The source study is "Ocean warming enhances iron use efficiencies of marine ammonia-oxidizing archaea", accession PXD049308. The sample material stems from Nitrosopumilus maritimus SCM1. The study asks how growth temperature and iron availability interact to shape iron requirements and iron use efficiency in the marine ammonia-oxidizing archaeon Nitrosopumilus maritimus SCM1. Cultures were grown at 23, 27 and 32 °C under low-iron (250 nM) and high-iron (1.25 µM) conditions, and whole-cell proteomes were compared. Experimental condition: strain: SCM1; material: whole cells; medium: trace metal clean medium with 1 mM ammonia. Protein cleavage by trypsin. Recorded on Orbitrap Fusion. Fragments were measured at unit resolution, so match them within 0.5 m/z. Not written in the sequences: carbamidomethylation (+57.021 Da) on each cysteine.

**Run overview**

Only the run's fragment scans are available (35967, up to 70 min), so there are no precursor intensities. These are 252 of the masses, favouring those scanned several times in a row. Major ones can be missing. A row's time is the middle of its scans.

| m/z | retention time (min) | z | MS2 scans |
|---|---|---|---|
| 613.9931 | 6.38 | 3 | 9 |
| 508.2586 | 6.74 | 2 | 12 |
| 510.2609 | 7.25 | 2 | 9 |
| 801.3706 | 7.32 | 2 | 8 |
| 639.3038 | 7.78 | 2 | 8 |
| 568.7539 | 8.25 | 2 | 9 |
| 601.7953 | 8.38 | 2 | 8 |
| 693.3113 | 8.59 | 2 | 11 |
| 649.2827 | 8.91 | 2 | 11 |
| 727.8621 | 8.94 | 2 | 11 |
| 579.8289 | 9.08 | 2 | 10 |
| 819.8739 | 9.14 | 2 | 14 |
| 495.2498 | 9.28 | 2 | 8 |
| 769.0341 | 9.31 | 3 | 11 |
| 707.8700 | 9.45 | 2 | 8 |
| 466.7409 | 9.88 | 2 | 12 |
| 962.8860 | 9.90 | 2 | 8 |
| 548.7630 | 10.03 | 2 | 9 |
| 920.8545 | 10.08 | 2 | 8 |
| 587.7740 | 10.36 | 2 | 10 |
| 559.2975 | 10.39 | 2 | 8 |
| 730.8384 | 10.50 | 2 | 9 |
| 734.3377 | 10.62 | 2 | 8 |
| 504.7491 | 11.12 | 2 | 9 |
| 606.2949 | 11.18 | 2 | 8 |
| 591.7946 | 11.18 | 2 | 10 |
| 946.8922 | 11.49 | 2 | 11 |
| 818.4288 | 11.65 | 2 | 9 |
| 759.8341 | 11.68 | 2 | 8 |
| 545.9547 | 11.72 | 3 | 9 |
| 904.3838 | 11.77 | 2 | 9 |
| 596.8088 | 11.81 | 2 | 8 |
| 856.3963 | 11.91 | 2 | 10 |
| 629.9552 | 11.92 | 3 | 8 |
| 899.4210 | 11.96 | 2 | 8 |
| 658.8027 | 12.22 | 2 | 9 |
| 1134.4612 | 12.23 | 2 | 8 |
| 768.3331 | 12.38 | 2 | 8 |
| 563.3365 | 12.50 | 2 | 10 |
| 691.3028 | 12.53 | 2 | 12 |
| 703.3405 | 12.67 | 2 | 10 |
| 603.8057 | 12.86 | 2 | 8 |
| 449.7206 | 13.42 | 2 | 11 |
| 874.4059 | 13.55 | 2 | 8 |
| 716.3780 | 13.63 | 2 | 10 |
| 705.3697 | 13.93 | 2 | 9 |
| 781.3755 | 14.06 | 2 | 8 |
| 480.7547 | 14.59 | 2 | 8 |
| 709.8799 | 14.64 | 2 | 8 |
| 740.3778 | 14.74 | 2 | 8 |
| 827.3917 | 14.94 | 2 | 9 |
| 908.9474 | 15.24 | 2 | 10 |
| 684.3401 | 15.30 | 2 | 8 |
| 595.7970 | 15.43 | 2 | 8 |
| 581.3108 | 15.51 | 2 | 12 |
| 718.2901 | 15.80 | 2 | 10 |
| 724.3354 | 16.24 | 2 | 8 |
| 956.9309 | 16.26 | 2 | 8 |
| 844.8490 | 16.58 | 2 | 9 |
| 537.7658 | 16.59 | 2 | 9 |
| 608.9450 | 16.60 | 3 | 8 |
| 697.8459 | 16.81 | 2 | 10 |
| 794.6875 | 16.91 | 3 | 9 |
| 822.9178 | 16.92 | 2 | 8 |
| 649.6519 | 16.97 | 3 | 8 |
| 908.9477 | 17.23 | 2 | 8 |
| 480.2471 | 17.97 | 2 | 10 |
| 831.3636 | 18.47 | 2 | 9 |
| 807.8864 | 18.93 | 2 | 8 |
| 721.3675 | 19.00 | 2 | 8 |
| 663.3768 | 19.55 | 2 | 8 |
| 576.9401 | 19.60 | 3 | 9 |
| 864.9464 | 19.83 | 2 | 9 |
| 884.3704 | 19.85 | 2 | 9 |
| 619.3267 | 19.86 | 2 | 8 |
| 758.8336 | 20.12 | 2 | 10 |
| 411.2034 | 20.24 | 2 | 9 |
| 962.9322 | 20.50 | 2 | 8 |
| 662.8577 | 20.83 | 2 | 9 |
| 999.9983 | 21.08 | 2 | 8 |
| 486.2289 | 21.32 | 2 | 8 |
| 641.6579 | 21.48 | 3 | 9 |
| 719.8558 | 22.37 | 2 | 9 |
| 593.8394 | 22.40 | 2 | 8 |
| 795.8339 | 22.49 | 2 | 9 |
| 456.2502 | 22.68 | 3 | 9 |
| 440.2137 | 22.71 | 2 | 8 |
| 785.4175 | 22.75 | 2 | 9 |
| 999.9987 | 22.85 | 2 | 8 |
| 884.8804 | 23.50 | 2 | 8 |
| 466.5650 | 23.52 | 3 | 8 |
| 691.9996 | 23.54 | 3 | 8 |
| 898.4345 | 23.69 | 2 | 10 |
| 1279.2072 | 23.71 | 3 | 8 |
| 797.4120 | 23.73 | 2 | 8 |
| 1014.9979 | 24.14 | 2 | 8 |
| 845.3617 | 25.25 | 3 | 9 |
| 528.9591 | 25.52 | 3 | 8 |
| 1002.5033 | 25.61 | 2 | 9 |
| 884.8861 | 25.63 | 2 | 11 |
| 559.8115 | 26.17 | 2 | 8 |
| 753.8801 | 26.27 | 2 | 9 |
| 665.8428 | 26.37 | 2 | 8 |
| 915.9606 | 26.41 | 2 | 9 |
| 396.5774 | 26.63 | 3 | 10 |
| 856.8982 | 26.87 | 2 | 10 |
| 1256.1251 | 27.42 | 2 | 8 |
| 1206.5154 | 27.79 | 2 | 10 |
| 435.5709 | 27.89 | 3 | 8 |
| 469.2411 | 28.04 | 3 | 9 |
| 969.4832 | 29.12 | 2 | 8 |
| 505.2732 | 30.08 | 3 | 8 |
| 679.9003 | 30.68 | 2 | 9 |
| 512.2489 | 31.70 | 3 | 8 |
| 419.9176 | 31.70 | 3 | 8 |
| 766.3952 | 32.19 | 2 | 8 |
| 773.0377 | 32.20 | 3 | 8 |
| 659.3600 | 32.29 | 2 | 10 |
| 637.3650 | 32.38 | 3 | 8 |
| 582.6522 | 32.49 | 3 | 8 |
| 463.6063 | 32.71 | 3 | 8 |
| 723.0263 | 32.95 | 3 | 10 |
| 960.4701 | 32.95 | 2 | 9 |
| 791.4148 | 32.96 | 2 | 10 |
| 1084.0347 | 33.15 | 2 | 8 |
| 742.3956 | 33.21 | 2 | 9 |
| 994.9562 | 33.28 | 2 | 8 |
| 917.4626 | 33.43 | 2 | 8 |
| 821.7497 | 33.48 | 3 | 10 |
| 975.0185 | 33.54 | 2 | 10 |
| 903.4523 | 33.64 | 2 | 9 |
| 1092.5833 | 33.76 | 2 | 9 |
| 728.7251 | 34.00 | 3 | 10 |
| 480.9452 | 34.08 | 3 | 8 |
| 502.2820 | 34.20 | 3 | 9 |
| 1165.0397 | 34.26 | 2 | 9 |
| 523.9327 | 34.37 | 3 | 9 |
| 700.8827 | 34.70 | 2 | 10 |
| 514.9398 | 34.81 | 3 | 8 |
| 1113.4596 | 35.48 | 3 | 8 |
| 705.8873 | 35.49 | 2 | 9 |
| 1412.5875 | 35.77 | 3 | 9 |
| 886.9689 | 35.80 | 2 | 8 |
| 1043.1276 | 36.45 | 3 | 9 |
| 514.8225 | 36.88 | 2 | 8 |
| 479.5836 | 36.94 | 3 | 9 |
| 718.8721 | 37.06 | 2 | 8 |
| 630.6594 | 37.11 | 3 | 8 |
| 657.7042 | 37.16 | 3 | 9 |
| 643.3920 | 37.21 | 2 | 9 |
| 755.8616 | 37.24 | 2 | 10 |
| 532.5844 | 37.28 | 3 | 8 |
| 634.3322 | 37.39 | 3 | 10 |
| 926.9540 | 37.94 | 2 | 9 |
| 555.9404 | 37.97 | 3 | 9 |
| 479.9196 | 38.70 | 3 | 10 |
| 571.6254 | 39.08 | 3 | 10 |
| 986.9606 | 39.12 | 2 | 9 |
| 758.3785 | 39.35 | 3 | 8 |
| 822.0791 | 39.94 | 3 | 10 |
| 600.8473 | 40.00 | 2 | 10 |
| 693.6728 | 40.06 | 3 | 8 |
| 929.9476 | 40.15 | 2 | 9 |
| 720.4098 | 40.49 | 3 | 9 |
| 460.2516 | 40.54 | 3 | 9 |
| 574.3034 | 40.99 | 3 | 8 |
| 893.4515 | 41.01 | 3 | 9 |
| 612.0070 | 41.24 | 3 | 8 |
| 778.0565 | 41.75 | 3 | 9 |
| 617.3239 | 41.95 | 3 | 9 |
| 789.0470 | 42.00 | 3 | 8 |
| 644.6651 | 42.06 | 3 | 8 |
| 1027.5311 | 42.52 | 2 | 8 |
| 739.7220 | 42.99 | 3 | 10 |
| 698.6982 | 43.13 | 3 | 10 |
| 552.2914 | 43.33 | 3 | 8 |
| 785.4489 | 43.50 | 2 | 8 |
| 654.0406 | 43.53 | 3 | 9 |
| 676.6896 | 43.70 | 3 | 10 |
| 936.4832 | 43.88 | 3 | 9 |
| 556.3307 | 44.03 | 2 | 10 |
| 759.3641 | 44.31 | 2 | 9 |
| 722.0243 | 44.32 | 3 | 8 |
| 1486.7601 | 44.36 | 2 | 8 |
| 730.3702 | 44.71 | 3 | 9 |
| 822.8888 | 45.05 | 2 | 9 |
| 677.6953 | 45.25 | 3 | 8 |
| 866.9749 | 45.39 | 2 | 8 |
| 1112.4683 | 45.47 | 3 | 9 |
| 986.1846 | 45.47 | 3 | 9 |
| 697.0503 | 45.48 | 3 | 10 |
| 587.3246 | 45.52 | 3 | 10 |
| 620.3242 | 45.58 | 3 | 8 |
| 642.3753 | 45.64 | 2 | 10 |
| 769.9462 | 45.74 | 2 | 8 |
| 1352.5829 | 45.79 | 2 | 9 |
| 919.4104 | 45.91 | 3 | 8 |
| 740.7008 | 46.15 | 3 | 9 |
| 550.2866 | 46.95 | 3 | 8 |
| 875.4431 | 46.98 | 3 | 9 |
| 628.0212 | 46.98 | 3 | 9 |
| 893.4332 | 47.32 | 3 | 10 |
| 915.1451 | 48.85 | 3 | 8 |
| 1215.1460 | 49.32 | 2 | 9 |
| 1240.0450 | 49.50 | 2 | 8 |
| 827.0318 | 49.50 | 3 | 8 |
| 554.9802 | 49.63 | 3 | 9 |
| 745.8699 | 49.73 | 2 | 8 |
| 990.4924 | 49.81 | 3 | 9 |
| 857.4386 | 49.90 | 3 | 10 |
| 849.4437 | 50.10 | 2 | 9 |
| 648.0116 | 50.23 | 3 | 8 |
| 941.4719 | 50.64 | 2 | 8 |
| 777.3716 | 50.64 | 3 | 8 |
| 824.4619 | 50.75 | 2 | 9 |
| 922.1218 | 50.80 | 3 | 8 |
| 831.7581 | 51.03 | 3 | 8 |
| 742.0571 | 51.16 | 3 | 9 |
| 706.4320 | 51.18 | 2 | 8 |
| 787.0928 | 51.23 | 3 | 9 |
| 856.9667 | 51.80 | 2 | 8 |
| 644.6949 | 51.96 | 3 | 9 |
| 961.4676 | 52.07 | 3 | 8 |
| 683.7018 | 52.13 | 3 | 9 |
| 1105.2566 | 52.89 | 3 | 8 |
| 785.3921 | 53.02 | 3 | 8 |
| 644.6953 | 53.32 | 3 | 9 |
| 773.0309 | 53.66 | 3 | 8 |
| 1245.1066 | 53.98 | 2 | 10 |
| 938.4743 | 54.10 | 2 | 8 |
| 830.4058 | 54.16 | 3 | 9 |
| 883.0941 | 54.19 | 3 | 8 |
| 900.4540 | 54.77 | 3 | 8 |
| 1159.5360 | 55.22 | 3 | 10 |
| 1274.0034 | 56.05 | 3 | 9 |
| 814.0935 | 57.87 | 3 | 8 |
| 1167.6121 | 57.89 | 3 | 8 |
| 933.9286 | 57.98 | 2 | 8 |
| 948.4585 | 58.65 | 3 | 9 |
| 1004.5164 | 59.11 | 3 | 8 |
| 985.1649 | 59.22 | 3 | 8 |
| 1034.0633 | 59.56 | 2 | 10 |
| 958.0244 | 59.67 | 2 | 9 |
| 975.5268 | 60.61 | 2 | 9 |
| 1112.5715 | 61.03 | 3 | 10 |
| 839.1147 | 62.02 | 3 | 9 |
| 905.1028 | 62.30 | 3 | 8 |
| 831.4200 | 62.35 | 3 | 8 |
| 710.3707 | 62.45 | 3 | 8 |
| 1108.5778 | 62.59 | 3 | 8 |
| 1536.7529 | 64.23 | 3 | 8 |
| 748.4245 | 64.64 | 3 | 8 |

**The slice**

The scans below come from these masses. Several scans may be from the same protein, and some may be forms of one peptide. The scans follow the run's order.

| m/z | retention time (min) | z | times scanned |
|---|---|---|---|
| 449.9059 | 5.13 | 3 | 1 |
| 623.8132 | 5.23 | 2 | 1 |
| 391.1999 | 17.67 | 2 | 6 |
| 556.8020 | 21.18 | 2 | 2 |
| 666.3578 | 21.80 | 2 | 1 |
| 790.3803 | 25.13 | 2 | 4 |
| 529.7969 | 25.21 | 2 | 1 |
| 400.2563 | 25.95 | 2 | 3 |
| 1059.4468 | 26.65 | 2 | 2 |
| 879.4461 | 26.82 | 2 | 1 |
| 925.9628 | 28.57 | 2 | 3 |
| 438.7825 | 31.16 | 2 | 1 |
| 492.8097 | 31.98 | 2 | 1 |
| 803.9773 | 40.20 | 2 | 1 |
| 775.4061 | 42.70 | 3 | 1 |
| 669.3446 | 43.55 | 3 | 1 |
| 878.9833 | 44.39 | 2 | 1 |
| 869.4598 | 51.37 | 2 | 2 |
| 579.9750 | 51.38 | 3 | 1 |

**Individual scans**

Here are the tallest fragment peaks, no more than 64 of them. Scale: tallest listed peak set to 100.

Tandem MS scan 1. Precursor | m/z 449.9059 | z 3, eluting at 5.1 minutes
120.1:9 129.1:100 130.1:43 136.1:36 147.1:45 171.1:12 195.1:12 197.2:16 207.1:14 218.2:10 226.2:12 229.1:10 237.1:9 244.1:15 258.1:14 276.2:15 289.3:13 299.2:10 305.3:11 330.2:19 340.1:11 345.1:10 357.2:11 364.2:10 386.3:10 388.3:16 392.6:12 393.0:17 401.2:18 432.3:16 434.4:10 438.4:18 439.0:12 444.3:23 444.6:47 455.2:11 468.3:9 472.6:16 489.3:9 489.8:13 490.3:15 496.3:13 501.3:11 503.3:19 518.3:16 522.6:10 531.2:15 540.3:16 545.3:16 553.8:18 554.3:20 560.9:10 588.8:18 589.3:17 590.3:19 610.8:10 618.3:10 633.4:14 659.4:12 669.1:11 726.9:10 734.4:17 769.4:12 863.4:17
Possible peptides:
  KIDKETDEIEK	0.99
From: Uncharacterized protein (Nmar_1009, A9A3H3)
Explained peaks: y1 at 147.1 | y2 at 276.2 | y4 at 518.3 | y5 at 633.4 | y6 at 734.4 | y7 at 863.4 | y7(2+) at 432.3 | y8(2+) at 496.3 | y9(2+) at 553.8 | b3 at 357.2 | y1-H2O at 129.1 | y2-H2O at 258.1 | y4-NH3 at 501.3 | b4-NH3 at 468.3 | prec-H2O(3+) at 444.3

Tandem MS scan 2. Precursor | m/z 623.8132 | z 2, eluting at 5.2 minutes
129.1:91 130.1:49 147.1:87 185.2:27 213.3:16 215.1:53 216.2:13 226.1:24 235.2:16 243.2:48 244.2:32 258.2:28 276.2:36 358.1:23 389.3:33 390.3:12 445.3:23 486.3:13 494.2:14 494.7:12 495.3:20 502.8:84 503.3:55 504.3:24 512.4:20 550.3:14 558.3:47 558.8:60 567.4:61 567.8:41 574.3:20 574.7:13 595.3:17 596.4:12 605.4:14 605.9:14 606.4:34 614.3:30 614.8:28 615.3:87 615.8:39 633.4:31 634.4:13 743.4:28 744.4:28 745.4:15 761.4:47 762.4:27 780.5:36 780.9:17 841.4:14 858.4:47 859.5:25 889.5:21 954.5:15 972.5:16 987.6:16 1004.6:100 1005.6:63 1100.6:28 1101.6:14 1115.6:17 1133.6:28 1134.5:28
Possible peptides:
  IEDKQEDLEK	0.99
From: Uncharacterized protein (Nmar_1009, A9A3H3)
Explained peaks: y1 at 147.1 | y2 at 276.2 | y3 at 389.3 | y4 at 504.3 | y5 at 633.4 | y6 at 761.4 | y7 at 889.5 | y7(2+) at 445.3 | y8 at 1004.6 | y8(2+) at 502.8 | y9 at 1133.6 | y9(2+) at 567.4 | b2 at 243.2 | b3 at 358.1 | b4 at 486.3 | b5 at 614.3 | b6 at 743.4 | b7 at 858.4 | b9 at 1100.6 | y1-H2O at 129.1 | y2-H2O at 258.2 | y9-H2O at 1115.6 | b7-NH3 at 841.4 | b8-NH3 at 954.5 | a2 at 215.1 | prec-H2O(2+) at 614.8 | y5 M+1 at 634.4 | y6 M+1 at 762.4 | b7 M+1 at 859.5 | y8 M+1 at 1005.6 | b9 M+1 at 1101.6

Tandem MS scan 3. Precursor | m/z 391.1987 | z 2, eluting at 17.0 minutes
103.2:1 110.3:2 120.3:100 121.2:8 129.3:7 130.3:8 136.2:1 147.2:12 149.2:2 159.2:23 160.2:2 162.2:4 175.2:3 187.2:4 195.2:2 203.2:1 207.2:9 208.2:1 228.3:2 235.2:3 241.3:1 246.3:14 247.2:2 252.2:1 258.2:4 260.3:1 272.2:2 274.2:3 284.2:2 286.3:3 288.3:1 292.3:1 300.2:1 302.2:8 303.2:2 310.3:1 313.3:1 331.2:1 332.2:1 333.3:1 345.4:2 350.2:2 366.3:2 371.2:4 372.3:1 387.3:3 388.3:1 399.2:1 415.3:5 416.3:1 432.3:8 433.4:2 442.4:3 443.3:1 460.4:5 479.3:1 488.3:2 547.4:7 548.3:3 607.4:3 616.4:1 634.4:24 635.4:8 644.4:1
Possible peptides: unknown

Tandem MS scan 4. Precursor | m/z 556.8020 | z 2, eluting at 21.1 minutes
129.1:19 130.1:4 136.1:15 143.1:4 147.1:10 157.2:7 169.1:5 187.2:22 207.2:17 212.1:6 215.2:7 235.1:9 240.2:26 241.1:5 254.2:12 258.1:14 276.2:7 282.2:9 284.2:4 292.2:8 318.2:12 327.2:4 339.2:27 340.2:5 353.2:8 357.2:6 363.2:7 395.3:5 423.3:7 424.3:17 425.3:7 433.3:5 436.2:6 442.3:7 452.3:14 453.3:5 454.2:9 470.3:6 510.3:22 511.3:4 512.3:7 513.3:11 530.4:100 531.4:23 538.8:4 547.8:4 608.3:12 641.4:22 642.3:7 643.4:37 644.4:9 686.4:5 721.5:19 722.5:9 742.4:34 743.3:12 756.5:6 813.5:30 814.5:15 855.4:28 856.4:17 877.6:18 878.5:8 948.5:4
Possible peptides:
  EGIGLIPDNGK	0.99
From: Uncharacterized protein (Nmar_1506, A9A4U8)
Explained peaks: y1 at 147.1 | y3 at 318.2 | y4 at 433.3 | y5 at 530.4 | y6 at 643.4 | y7 at 756.5 | y8 at 813.5 | b2 at 187.2 | b4 at 357.2 | b5 at 470.3 | y1-H2O at 129.1 | y5-H2O at 512.3 | y5-NH3 at 513.3 | b2-H2O at 169.1 | b3-H2O at 282.2 | b4-H2O at 339.2 | b5-H2O at 452.3 | b10-H2O at 948.5 | a5 at 442.3 | prec-H2O(2+) at 547.8 | b5-H2O M+1 at 453.3 | y5 M+1 at 531.4 | y6 M+1 at 644.4 | y8 M+1 at 814.5

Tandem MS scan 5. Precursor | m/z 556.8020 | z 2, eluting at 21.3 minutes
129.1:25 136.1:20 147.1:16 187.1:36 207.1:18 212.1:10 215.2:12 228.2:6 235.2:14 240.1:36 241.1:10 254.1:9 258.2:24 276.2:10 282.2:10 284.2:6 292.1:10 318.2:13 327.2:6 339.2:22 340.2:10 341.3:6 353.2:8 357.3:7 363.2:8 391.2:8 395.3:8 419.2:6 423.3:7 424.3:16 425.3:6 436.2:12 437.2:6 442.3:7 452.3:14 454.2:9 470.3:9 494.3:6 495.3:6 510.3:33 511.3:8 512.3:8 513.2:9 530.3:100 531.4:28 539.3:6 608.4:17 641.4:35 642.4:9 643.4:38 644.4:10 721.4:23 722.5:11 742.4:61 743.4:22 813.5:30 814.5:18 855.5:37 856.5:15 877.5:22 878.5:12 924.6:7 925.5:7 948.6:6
Same precursor as scan 4 and at about the same time. Recurring here: scan 4's b2, b4, b5, y1, y3, y5, y6 and y8.
Possible peptides:
  EGIGLIPDNGK	0.99
From: Uncharacterized protein (Nmar_1506, A9A4U8)
Explained peaks: y1 at 147.1 | y3 at 318.2 | y5 at 530.3 | y6 at 643.4 | y8 at 813.5 | b2 at 187.1 | b4 at 357.3 | b5 at 470.3 | y1-H2O at 129.1 | y5-H2O at 512.3 | y5-NH3 at 513.2 | b3-H2O at 282.2 | b4-H2O at 339.2 | b5-H2O at 452.3 | b10-H2O at 948.6 | a5 at 442.3 | y5 M+1 at 531.4 | y6 M+1 at 644.4 | y8 M+1 at 814.5

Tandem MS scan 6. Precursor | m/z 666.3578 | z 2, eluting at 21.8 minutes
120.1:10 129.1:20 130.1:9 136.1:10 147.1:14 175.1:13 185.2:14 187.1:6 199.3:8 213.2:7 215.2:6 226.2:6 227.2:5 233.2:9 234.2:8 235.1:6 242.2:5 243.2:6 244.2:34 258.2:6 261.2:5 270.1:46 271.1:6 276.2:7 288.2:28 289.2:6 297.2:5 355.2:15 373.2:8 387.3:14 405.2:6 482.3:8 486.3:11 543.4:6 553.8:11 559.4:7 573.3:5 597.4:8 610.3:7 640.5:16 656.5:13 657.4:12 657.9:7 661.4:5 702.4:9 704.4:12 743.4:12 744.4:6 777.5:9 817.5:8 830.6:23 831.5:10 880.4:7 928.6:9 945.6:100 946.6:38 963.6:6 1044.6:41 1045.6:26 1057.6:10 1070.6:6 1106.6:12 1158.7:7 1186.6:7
Possible peptides:
  SSLVDSSGIIEPK	0.99
From: DNA polymerase II large subunit (polC, A9A3Z0)
Explained peaks: y2 at 244.2 | y3 at 373.2 | y4 at 486.3 | y6 at 656.5 | y7 at 743.4 | y8 at 830.6 | y9 at 945.6 | y10 at 1044.6 | b2 at 175.1 | b3 at 288.2 | b4 at 387.3 | y1-H2O at 129.1 | y2-H2O at 226.2 | y3-H2O at 355.2 | y9-NH3 at 928.6 | b3-H2O at 270.1 | b11-H2O at 1070.6 | y1 or a2 at 147.1 | y7 M+1 at 744.4 | y8 M+1 at 831.5 | y9 M+1 at 946.6 | y10 M+1 at 1045.6

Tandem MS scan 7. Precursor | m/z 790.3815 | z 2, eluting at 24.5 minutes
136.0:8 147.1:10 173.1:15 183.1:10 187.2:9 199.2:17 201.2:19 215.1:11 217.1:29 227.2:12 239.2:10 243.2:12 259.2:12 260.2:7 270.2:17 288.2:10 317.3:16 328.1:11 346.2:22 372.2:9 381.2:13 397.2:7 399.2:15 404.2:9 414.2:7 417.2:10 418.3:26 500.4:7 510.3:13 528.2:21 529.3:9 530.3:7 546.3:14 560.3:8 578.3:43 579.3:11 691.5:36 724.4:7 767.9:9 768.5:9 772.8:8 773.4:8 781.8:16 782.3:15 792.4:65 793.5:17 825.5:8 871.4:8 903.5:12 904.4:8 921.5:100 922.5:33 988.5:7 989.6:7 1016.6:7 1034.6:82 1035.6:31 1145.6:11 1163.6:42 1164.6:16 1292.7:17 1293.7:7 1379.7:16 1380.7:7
Possible peptides:
  EASEELETICTGIK	0.99
From: Cobalamin (Vitamin B12) biosynthesis CbiX protein (Nmar_0081, A9A120)
Explained peaks: y1 at 147.1 | y3 at 317.3 | y4 at 418.3 | y5 at 578.3 | y6 at 691.5 | y7 at 792.4 | y8 at 921.5 | y9 at 1034.6 | y10 at 1163.6 | y11 at 1292.7 | y12 at 1379.7 | b2 at 201.2 | b3 at 288.2 | b4 at 417.2 | b5 at 546.3 | y2-NH3 at 243.2 | y5-H2O at 560.3 | y8-H2O at 903.5 | y9-H2O at 1016.6 | y10-H2O at 1145.6 | b2-H2O at 183.1 | b3-H2O at 270.2 | b4-H2O at 399.2 | b5-H2O at 528.2 | b8-H2O at 871.4 | a2 at 173.1 | b5-H2O M+1 at 529.3 | y5 M+1 at 579.3 | y7 M+1 at 793.5 | y8 M+1 at 922.5 | y9 M+1 at 1035.6 | y10 M+1 at 1164.6 | y11 M+1 at 1293.7 | y12 M+1 at 1380.7

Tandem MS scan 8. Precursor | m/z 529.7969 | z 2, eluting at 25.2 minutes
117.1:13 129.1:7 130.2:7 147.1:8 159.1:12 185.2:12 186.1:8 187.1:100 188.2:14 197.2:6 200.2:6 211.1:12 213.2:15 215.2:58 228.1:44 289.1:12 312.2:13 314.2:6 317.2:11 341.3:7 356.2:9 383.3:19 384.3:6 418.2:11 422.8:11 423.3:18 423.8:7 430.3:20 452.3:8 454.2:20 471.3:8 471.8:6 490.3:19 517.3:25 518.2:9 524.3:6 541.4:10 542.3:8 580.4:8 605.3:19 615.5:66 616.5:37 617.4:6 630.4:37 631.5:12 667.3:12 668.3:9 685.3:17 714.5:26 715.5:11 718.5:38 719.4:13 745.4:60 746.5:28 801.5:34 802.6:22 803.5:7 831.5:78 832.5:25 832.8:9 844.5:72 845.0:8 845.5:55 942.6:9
Possible peptides:
  TLVDIVENR	0.99
From: Cobalamin (Vitamin B12) biosynthesis CbiX protein (Nmar_0081, A9A120)
Explained peaks: y2 at 289.1 | y3 at 418.2 | y4 at 517.3 | y5 at 630.4 | y6 at 745.4 | y7 at 844.5 | y7(2+) at 422.8 | b2 at 215.2 | b3 at 314.2 | b2-H2O at 197.2 | b5-H2O at 524.3 | a2 at 187.1 | y4 M+1 at 518.2 | y5 M+1 at 631.5 | y6 M+1 at 746.5

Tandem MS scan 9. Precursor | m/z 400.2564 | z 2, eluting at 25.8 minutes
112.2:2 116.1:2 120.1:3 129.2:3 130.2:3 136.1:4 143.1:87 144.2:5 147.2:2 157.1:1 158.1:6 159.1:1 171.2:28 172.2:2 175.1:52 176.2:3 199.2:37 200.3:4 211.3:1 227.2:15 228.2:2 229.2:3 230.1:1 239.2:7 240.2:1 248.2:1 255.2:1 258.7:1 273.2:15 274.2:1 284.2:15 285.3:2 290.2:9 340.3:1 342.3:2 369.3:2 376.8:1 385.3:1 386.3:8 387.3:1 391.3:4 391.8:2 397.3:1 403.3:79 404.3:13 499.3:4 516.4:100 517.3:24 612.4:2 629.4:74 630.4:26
Possible peptides:
  GLLIIDR	0.99
From: Cobalamin (Vitamin B12) biosynthesis CbiX protein (Nmar_0081, A9A120)
Explained peaks: y1 at 175.1 | y2 at 290.2 | y3 at 403.3 | y4 at 516.4 | y5 at 629.4 | b2 at 171.2 | b3 at 284.2 | y1-NH3 at 158.1 | y2-NH3 at 273.2 | y3-NH3 at 386.3 | y4-NH3 at 499.3 | a2 at 143.1 | prec-H2O(2+) at 391.3 | y3-NH3 M+1 at 387.3 | y3 M+1 at 404.3 | y4 M+1 at 517.3 | y5 M+1 at 630.4

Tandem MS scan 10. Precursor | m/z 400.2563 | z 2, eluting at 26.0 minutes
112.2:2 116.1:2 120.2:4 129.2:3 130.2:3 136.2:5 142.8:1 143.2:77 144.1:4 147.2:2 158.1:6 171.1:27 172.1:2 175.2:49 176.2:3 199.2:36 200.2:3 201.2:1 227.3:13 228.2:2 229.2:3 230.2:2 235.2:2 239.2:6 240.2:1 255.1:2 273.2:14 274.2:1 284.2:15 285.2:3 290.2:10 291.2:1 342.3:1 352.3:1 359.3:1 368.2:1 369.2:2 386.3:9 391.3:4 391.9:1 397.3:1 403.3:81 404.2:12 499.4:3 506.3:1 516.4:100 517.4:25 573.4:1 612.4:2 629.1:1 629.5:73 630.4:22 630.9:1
Same precursor as scan 9 and at about the same time. Recurring here: scan 9's b2, b3, y1, y2, y3, y4 and y5.
Possible peptides:
  GLLIIDR	0.99
From: Cobalamin (Vitamin B12) biosynthesis CbiX protein (Nmar_0081, A9A120)
Explained peaks: y1 at 175.2 | y2 at 290.2 | y3 at 403.3 | y4 at 516.4 | y5 at 629.5 | b2 at 171.1 | b3 at 284.2 | y1-NH3 at 158.1 | y2-NH3 at 273.2 | y3-NH3 at 386.3 | y4-NH3 at 499.4 | a2 at 143.2 | prec-H2O(2+) at 391.3 | y3 M+1 at 404.2 | y4 M+1 at 517.4 | y5 M+1 at 630.4

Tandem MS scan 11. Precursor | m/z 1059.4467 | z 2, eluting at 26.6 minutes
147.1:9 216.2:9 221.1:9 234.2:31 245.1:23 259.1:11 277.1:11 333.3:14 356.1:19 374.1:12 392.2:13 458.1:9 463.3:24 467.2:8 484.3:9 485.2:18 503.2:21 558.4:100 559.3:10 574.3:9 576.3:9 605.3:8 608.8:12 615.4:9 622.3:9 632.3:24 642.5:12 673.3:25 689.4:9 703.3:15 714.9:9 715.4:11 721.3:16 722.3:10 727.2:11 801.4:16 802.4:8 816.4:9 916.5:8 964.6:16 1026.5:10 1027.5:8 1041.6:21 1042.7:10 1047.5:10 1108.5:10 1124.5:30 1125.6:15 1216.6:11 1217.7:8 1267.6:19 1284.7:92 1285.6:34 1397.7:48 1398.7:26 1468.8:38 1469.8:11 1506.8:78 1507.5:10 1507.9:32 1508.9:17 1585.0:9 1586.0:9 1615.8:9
Possible peptides:
  EEDEFALCCYQDPQVSK	0.99
From: Uncharacterized protein (Nmar_0898, A9A283)
Explained peaks: y1 at 147.1 | y2 at 234.2 | y3 at 333.3 | y5 at 558.4 | y6 at 673.3 | y7 at 801.4 | y8 at 964.6 | y9 at 1124.5 | y10 at 1284.7 | y11 at 1397.7 | y12 at 1468.8 | y13 at 1615.8 | b2 at 259.1 | b3 at 374.1 | b4 at 503.2 | b6 at 721.3 | y2-H2O at 216.2 | y10-NH3 at 1267.6 | b3-H2O at 356.1 | b4-H2O at 485.2 | b5-H2O at 632.3 | b6-H2O at 703.3 | b7-H2O at 816.4 | a5 at 622.3 | y5 M+1 at 559.3 | y7 M+1 at 802.4 | y9 M+1 at 1125.6 | y10 M+1 at 1285.6 | y11 M+1 at 1398.7 | y12 M+1 at 1469.8

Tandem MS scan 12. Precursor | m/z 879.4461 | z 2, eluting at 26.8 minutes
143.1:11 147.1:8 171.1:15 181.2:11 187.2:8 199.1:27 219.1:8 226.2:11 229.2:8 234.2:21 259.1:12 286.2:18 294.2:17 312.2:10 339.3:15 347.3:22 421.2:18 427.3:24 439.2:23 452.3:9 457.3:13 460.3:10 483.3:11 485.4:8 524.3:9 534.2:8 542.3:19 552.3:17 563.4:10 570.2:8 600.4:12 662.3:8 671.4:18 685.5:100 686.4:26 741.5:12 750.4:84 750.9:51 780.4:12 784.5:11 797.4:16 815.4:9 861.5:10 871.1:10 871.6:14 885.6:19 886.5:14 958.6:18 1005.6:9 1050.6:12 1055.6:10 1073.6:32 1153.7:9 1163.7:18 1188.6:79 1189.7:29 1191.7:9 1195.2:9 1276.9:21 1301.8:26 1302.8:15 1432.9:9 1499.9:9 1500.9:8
Possible peptides:
  EEPTIDDSSVPQIISK	0.99
From: DNA polymerase II large subunit (polC, A9A3Z0)
Explained peaks: y1 at 147.1 | y2 at 234.2 | y3 at 347.3 | y4 at 460.3 | y6 at 685.5 | y7 at 784.5 | y8 at 871.6 | y9 at 958.6 | y10 at 1073.6 | y11 at 1188.6 | y12 at 1301.8 | y14 at 1499.9 | y14(2+) at 750.4 | b2 at 259.1 | b4 at 457.3 | b5 at 570.2 | b4-H2O at 439.2 | b5-H2O at 552.3 | a5 at 542.3 | b10-H2O or y10-H2O at 1055.6 | y6 M+1 at 686.4 | y11 M+1 at 1189.7 | y12 M+1 at 1302.8 | y14 M+1 at 1500.9

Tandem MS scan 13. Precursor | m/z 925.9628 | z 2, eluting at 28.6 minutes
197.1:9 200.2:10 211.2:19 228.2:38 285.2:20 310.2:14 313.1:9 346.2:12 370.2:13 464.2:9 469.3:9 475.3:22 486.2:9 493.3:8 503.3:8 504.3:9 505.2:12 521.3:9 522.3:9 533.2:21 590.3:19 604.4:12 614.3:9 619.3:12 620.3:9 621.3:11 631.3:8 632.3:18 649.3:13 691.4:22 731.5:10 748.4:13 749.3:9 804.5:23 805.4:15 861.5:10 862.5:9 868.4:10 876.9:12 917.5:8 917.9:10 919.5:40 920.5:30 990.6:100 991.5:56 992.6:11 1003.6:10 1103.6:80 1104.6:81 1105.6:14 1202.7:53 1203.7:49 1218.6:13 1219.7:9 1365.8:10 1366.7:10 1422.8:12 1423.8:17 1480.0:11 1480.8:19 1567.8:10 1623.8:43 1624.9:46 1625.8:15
Possible peptides:
  VQGSGGYVIADLTDEQAK	0.99
From: Uncharacterized protein (Nmar_0689, A9A496)
Explained peaks: y3 at 346.2 | y4 at 475.3 | y5 at 590.3 | y6 at 691.4 | y7 at 804.5 | y8 at 919.5 | y9 at 990.6 | y10 at 1103.6 | y11 at 1202.7 | y12 at 1365.8 | y13 at 1422.8 | y16 at 1623.8 | b2 at 228.2 | b3 at 285.2 | b6 at 486.2 | b7 at 649.3 | b8 at 748.4 | b9 at 861.5 | b2-NH3 at 211.2 | b6-NH3 at 469.3 | b7-H2O at 631.3 | b7-NH3 at 632.3 | a7 at 621.3 | a2 or y2-H2O at 200.2 | b8-NH3 or y14-H2O(2+) at 731.5 | y7 M+1 at 805.4 | y8 M+1 at 920.5 | y9 M+1 at 991.5 | y11 M+1 at 1203.7 | y12 M+1 at 1366.7 | y16 M+1 at 1624.9

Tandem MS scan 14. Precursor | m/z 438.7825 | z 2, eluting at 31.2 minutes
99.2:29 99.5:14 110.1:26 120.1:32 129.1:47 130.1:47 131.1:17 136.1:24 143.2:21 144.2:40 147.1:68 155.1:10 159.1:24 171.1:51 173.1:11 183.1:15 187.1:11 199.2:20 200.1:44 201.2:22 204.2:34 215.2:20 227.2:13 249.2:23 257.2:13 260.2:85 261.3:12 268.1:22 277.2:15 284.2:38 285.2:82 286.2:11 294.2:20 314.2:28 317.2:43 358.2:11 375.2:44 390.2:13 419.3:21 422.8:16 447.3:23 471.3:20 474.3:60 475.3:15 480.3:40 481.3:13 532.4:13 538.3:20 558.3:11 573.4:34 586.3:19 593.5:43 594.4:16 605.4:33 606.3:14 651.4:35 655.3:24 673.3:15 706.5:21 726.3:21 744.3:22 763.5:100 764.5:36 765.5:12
Possible peptides:
  IGILYLGK	0.99
From: Oligopeptide/dipeptide ABC transporter, ATPase subunit (Nmar_0652, A9A3B9)
Explained peaks: y1 at 147.1 | y2 at 204.2 | y3 at 317.2 | y4 at 480.3 | y5 at 593.5 | y6 at 706.5 | y7 at 763.5 | b2 at 171.1 | b3 at 284.2 | y1-H2O at 129.1 | y2-NH3 at 187.1 | a2 at 143.2 | Imm-Y at 136.1 | y4 M+1 at 481.3 | y5 M+1 at 594.4 | y7 M+1 at 764.5

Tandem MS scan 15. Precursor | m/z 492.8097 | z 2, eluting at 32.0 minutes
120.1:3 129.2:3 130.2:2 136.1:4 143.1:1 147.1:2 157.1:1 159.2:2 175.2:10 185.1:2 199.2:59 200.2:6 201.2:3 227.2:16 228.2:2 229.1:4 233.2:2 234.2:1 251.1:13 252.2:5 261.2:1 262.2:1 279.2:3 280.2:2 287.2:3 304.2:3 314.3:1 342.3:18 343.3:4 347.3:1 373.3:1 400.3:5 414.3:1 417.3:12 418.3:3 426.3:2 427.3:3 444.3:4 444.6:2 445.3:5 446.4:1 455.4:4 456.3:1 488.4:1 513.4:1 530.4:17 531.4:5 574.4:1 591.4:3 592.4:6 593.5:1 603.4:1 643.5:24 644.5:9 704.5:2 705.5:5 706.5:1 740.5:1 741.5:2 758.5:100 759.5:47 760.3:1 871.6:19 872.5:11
Possible peptides:
  IIDLIIER	0.99
From: Cobalamin (Vitamin B12) biosynthesis CbiX protein (Nmar_0081, A9A120)
Explained peaks: y1 at 175.2 | y2 at 304.2 | y3 at 417.3 | y4 at 530.4 | y5 at 643.5 | y6 at 758.5 | y7 at 871.6 | b2 at 227.2 | b3 at 342.3 | b4 at 455.4 | y2-NH3 at 287.2 | y3-NH3 at 400.3 | a2 at 199.2 | y3 M+1 at 418.3 | b4 M+1 at 456.3 | y4 M+1 at 531.4 | y5 M+1 at 644.5 | y6 M+1 at 759.5 | y7 M+1 at 872.5

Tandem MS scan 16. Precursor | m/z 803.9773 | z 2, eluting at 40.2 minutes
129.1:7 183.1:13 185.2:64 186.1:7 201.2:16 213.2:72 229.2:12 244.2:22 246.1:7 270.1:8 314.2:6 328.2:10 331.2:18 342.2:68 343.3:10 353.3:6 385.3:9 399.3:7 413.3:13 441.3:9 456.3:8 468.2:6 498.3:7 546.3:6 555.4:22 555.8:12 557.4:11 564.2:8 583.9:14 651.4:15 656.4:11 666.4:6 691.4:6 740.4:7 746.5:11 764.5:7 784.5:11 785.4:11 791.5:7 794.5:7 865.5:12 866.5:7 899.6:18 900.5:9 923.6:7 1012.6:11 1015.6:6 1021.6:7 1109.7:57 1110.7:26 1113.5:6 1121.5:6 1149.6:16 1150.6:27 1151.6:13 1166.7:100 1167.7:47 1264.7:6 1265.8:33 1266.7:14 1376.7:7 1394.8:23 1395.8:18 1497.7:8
Possible peptides:
  IVEVGPIDQVLLSPK	0.99
From: Oligopeptide/dipeptide ABC transporter, ATPase subunit (Nmar_0652, A9A3B9)
Explained peaks: y2 at 244.2 | y3 at 331.2 | y5 at 557.4 | y6 at 656.4 | y7 at 784.5 | y8 at 899.6 | y9 at 1012.6 | y10 at 1109.7 | y10(2+) at 555.4 | y11 at 1166.7 | y11(2+) at 583.9 | y12 at 1265.8 | y13 at 1394.8 | b2 at 213.2 | b3 at 342.2 | b4 at 441.3 | b5 at 498.3 | y1-H2O at 129.1 | y10-H2O(2+) at 546.3 | y11-NH3 at 1149.6 | y13-H2O at 1376.7 | b7-NH3 at 691.4 | a2 at 185.2 | a4 at 413.3 | a9 at 923.6 | y8 M+1 at 900.5 | y10 M+1 at 1110.7 | y11 M+1 at 1167.7 | y12 M+1 at 1266.7 | y13 M+1 at 1395.8

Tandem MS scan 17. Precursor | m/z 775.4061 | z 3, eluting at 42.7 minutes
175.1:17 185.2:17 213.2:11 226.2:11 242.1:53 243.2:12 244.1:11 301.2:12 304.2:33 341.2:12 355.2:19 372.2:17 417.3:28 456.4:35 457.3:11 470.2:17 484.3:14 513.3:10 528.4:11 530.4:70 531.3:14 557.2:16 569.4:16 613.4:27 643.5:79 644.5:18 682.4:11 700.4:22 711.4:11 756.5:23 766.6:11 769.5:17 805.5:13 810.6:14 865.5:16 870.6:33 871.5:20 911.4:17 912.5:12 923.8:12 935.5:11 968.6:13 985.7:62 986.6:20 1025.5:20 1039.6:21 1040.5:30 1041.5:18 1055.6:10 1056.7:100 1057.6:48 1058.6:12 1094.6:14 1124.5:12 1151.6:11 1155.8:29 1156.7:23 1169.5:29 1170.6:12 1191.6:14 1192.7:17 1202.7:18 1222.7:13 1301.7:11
Possible peptides:
  IQLEESPNEEVADNLILIER	0.99
From: Uncharacterized protein (Nmar_0689, A9A496)
Explained peaks: y1 at 175.1 | y2 at 304.2 | y3 at 417.3 | y4 at 530.4 | y5 at 643.5 | y6 at 756.5 | y7 at 870.6 | y8 at 985.7 | y9 at 1056.7 | y10 at 1155.8 | b2 at 242.1 | b3 at 355.2 | b4 at 484.3 | b5 at 613.4 | b6 at 700.4 | b8 at 911.4 | b9 at 1040.5 | b10 at 1169.5 | y8-NH3 at 968.6 | y9-NH3 at 1039.6 | y10-H2O(2+) at 569.4 | b6-H2O at 682.4 | b10-H2O at 1151.6 | a4 or b8(2+) at 456.4 | y4 M+1 at 531.3 | y5 M+1 at 644.5 | y7 M+1 at 871.5 | b8 M+1 at 912.5 | y8 M+1 at 986.6 | b9 M+1 at 1041.5 | y9 M+1 at 1057.6 | y10 M+1 at 1156.7 | b10 M+1 at 1170.6

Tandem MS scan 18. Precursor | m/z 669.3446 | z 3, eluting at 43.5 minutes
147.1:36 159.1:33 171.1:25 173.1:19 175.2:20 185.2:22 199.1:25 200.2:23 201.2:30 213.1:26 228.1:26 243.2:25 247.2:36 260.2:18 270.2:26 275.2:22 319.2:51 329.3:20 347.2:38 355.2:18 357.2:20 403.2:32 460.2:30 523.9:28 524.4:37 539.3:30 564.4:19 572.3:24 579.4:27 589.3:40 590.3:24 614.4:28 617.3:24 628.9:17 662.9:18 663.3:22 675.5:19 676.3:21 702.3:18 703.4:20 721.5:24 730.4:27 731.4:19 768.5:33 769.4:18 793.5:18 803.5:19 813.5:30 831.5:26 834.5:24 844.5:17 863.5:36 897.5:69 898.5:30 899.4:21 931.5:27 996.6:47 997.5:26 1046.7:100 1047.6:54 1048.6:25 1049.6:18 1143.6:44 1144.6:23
Possible peptides:
  CWLEIEQPDIFEGIKK with an M+1 precursor	0.99
From: Cobalamin (Vitamin B12) biosynthesis CbiX protein (Nmar_0081, A9A120)
Explained peaks: y1 at 147.1 | y2 at 275.2 | y6 at 721.5 | y7 at 834.5 | y9 at 1046.7 | y9(2+) at 523.9 | b2 at 347.2 | b3 at 460.2 | b4 at 589.3 | b5 at 702.3 | b6 at 831.5 | b2-H2O at 329.3 | b6-H2O at 813.5 | a2 at 319.2 | a6 at 803.5 | prec-H2O(3+) at 663.3 | Imm-W at 159.1 | y9 M+1 at 1047.6

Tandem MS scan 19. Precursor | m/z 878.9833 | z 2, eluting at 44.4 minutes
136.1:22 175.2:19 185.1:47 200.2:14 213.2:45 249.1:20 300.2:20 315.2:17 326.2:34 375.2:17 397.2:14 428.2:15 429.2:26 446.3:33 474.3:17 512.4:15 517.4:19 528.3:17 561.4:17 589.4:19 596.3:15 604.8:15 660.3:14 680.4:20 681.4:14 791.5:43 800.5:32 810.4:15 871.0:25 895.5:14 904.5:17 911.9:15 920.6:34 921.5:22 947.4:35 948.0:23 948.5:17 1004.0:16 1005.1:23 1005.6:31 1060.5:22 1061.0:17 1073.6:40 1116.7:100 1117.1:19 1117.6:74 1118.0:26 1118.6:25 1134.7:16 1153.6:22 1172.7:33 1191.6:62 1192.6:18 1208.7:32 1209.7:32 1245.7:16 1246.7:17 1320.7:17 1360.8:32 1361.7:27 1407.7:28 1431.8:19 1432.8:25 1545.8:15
Possible peptides:
  VILADEPVSMLDVSIR	0.99
From: Oligopeptide/dipeptide ABC transporter, ATPase subunit (Nmar_0652, A9A3B9)
Explained peaks: y1 at 175.2 | y3 at 375.2 | y4 at 474.3 | y5 at 589.4 | y8 at 920.6 | y10 at 1116.7 | y11 at 1245.7 | y12 at 1360.8 | y13 at 1431.8 | b2 at 213.2 | b3 at 326.2 | b4 at 397.2 | b5 at 512.4 | a2 at 185.1 | y8 M+1 at 921.5 | y12 M+1 at 1361.7

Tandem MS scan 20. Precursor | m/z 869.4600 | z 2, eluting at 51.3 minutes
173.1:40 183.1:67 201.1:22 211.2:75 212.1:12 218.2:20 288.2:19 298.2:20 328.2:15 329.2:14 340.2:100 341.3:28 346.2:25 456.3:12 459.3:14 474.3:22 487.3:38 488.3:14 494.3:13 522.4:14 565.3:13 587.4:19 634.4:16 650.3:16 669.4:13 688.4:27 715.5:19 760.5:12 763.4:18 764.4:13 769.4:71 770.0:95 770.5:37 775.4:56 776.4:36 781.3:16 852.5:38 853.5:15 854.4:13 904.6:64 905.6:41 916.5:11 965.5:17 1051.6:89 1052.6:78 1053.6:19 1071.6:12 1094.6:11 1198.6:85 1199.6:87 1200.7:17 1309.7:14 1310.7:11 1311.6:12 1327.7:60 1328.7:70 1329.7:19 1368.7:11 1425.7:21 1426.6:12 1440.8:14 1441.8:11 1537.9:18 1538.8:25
Possible peptides:
  SLPLEFFESTLQQAK	0.99
From: DNA polymerase II large subunit (polC, A9A3Z0)
Explained peaks: y2 at 218.2 | y3 at 346.2 | y4 at 474.3 | y5 at 587.4 | y6 at 688.4 | y7 at 775.4 | y8 at 904.6 | y9 at 1051.6 | y10 at 1198.6 | y11 at 1327.7 | y12 at 1440.8 | y13 at 1537.9 | y13(2+) at 769.4 | b2 at 201.1 | b3 at 298.2 | y3-H2O at 328.2 | y4-H2O at 456.3 | y11-H2O at 1309.7 | b2-H2O at 183.1 | b5-H2O at 522.4 | b6-H2O at 669.4 | a2 at 173.1 | y7 M+1 at 776.4 | y8 M+1 at 905.6 | y11-H2O M+1 at 1310.7 | y12 M+1 at 1441.8

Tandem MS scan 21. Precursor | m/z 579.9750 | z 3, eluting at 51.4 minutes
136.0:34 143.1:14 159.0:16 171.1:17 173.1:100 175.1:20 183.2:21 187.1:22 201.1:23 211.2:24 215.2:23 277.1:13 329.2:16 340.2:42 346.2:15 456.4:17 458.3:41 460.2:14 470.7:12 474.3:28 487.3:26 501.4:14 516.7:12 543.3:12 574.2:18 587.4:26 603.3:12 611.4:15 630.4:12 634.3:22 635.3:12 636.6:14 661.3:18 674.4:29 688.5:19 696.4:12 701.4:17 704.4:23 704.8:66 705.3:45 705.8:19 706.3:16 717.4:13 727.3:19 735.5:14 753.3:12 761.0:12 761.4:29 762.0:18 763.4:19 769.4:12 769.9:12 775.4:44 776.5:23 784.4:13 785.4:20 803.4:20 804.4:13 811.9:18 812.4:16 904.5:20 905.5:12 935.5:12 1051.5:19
The same neutral mass as scan 20, at another charge and at about the same time. Recurring here: that scan's y3, y4, y5, y6, y7, y8, y9 and y13(2+).
Possible peptides:
  SLPLEFFESTLQQAK	0.99
From: DNA polymerase II large subunit (polC, A9A3Z0)
Explained peaks: y3 at 346.2 | y4 at 474.3 | y5 at 587.4 | y6 at 688.5 | y7 at 775.4 | y8 at 904.5 | y9 at 1051.5 | y13(2+) at 769.4 | b2 at 201.1 | y3-NH3 at 329.2 | a2 at 173.1 | prec-H2O(3+) at 574.2 | y7 M+1 at 776.5 | y8 M+1 at 905.5

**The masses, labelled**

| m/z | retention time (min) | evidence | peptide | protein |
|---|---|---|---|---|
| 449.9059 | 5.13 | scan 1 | KIDKETDEIEK | Uncharacterized protein (A9A3H3) |
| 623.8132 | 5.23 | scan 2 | IEDKQEDLEK | Uncharacterized protein (A9A3H3) |
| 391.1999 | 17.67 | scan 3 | unlabelled | - |
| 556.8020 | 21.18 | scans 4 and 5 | EGIGLIPDNGK | Uncharacterized protein (A9A4U8) |
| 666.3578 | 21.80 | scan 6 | SSLVDSSGIIEPK | polC |
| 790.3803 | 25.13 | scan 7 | EASEELETICTGIK | Cobalamin (Vitamin B12) biosynthesis CbiX protein (A9A120) |
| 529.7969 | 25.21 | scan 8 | TLVDIVENR | Cobalamin (Vitamin B12) biosynthesis CbiX protein (A9A120) |
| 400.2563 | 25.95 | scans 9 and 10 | GLLIIDR | Cobalamin (Vitamin B12) biosynthesis CbiX protein (A9A120) |
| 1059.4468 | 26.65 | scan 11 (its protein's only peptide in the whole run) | EEDEFALCCYQDPQVSK | Uncharacterized protein (A9A283) (rests on one peptide) |
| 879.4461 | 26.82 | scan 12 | EEPTIDDSSVPQIISK | polC |
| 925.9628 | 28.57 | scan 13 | VQGSGGYVIADLTDEQAK | Uncharacterized protein (A9A496) |
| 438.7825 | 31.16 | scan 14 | IGILYLGK | Oligopeptide/dipeptide ABC transporter, ATPase subunit (A9A3B9) |
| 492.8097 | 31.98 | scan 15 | IIDLIIER | Cobalamin (Vitamin B12) biosynthesis CbiX protein (A9A120) |
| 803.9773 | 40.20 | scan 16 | IVEVGPIDQVLLSPK | Oligopeptide/dipeptide ABC transporter, ATPase subunit (A9A3B9) |
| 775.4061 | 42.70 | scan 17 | IQLEESPNEEVADNLILIER | Uncharacterized protein (A9A496) |
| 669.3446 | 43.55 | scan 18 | CWLEIEQPDIFEGIKK with an M+1 precursor | Cobalamin (Vitamin B12) biosynthesis CbiX protein (A9A120) |
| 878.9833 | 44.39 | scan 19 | VILADEPVSMLDVSIR | Oligopeptide/dipeptide ABC transporter, ATPase subunit (A9A3B9) |
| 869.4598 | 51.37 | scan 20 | SLPLEFFESTLQQAK | polC |
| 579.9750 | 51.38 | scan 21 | SLPLEFFESTLQQAK | polC |

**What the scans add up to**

- Scans 1 and 2: 2 peptides of Uncharacterized protein (Nmar_1009, A9A3H3). These scans cover residues 239-259 of its 307 residues.
- Scans 6, 12, 20 and 21: 3 peptides of DNA polymerase II large subunit (polC, A9A3Z0). These scans cover residues 42-54, 554-569 and 935-949 of its 1125 residues.
- Scans 7, 8, 9, 10, 15 and 18: 5 peptides of Cobalamin (Vitamin B12) biosynthesis CbiX protein (Nmar_0081, A9A120). These scans cover residues 4-10, 16-29, 106-114, 166-181 and 235-242 of its 250 residues.
- Scans 13 and 17: 2 peptides of Uncharacterized protein (Nmar_0689, A9A496). These scans cover residues 6-23 and 63-82 of its 113 residues.
- Scans 14, 16 and 19: 3 peptides of Oligopeptide/dipeptide ABC transporter, ATPase subunit (Nmar_0652, A9A3B9). These scans cover residues 176-191 and 226-248 of its 322 residues.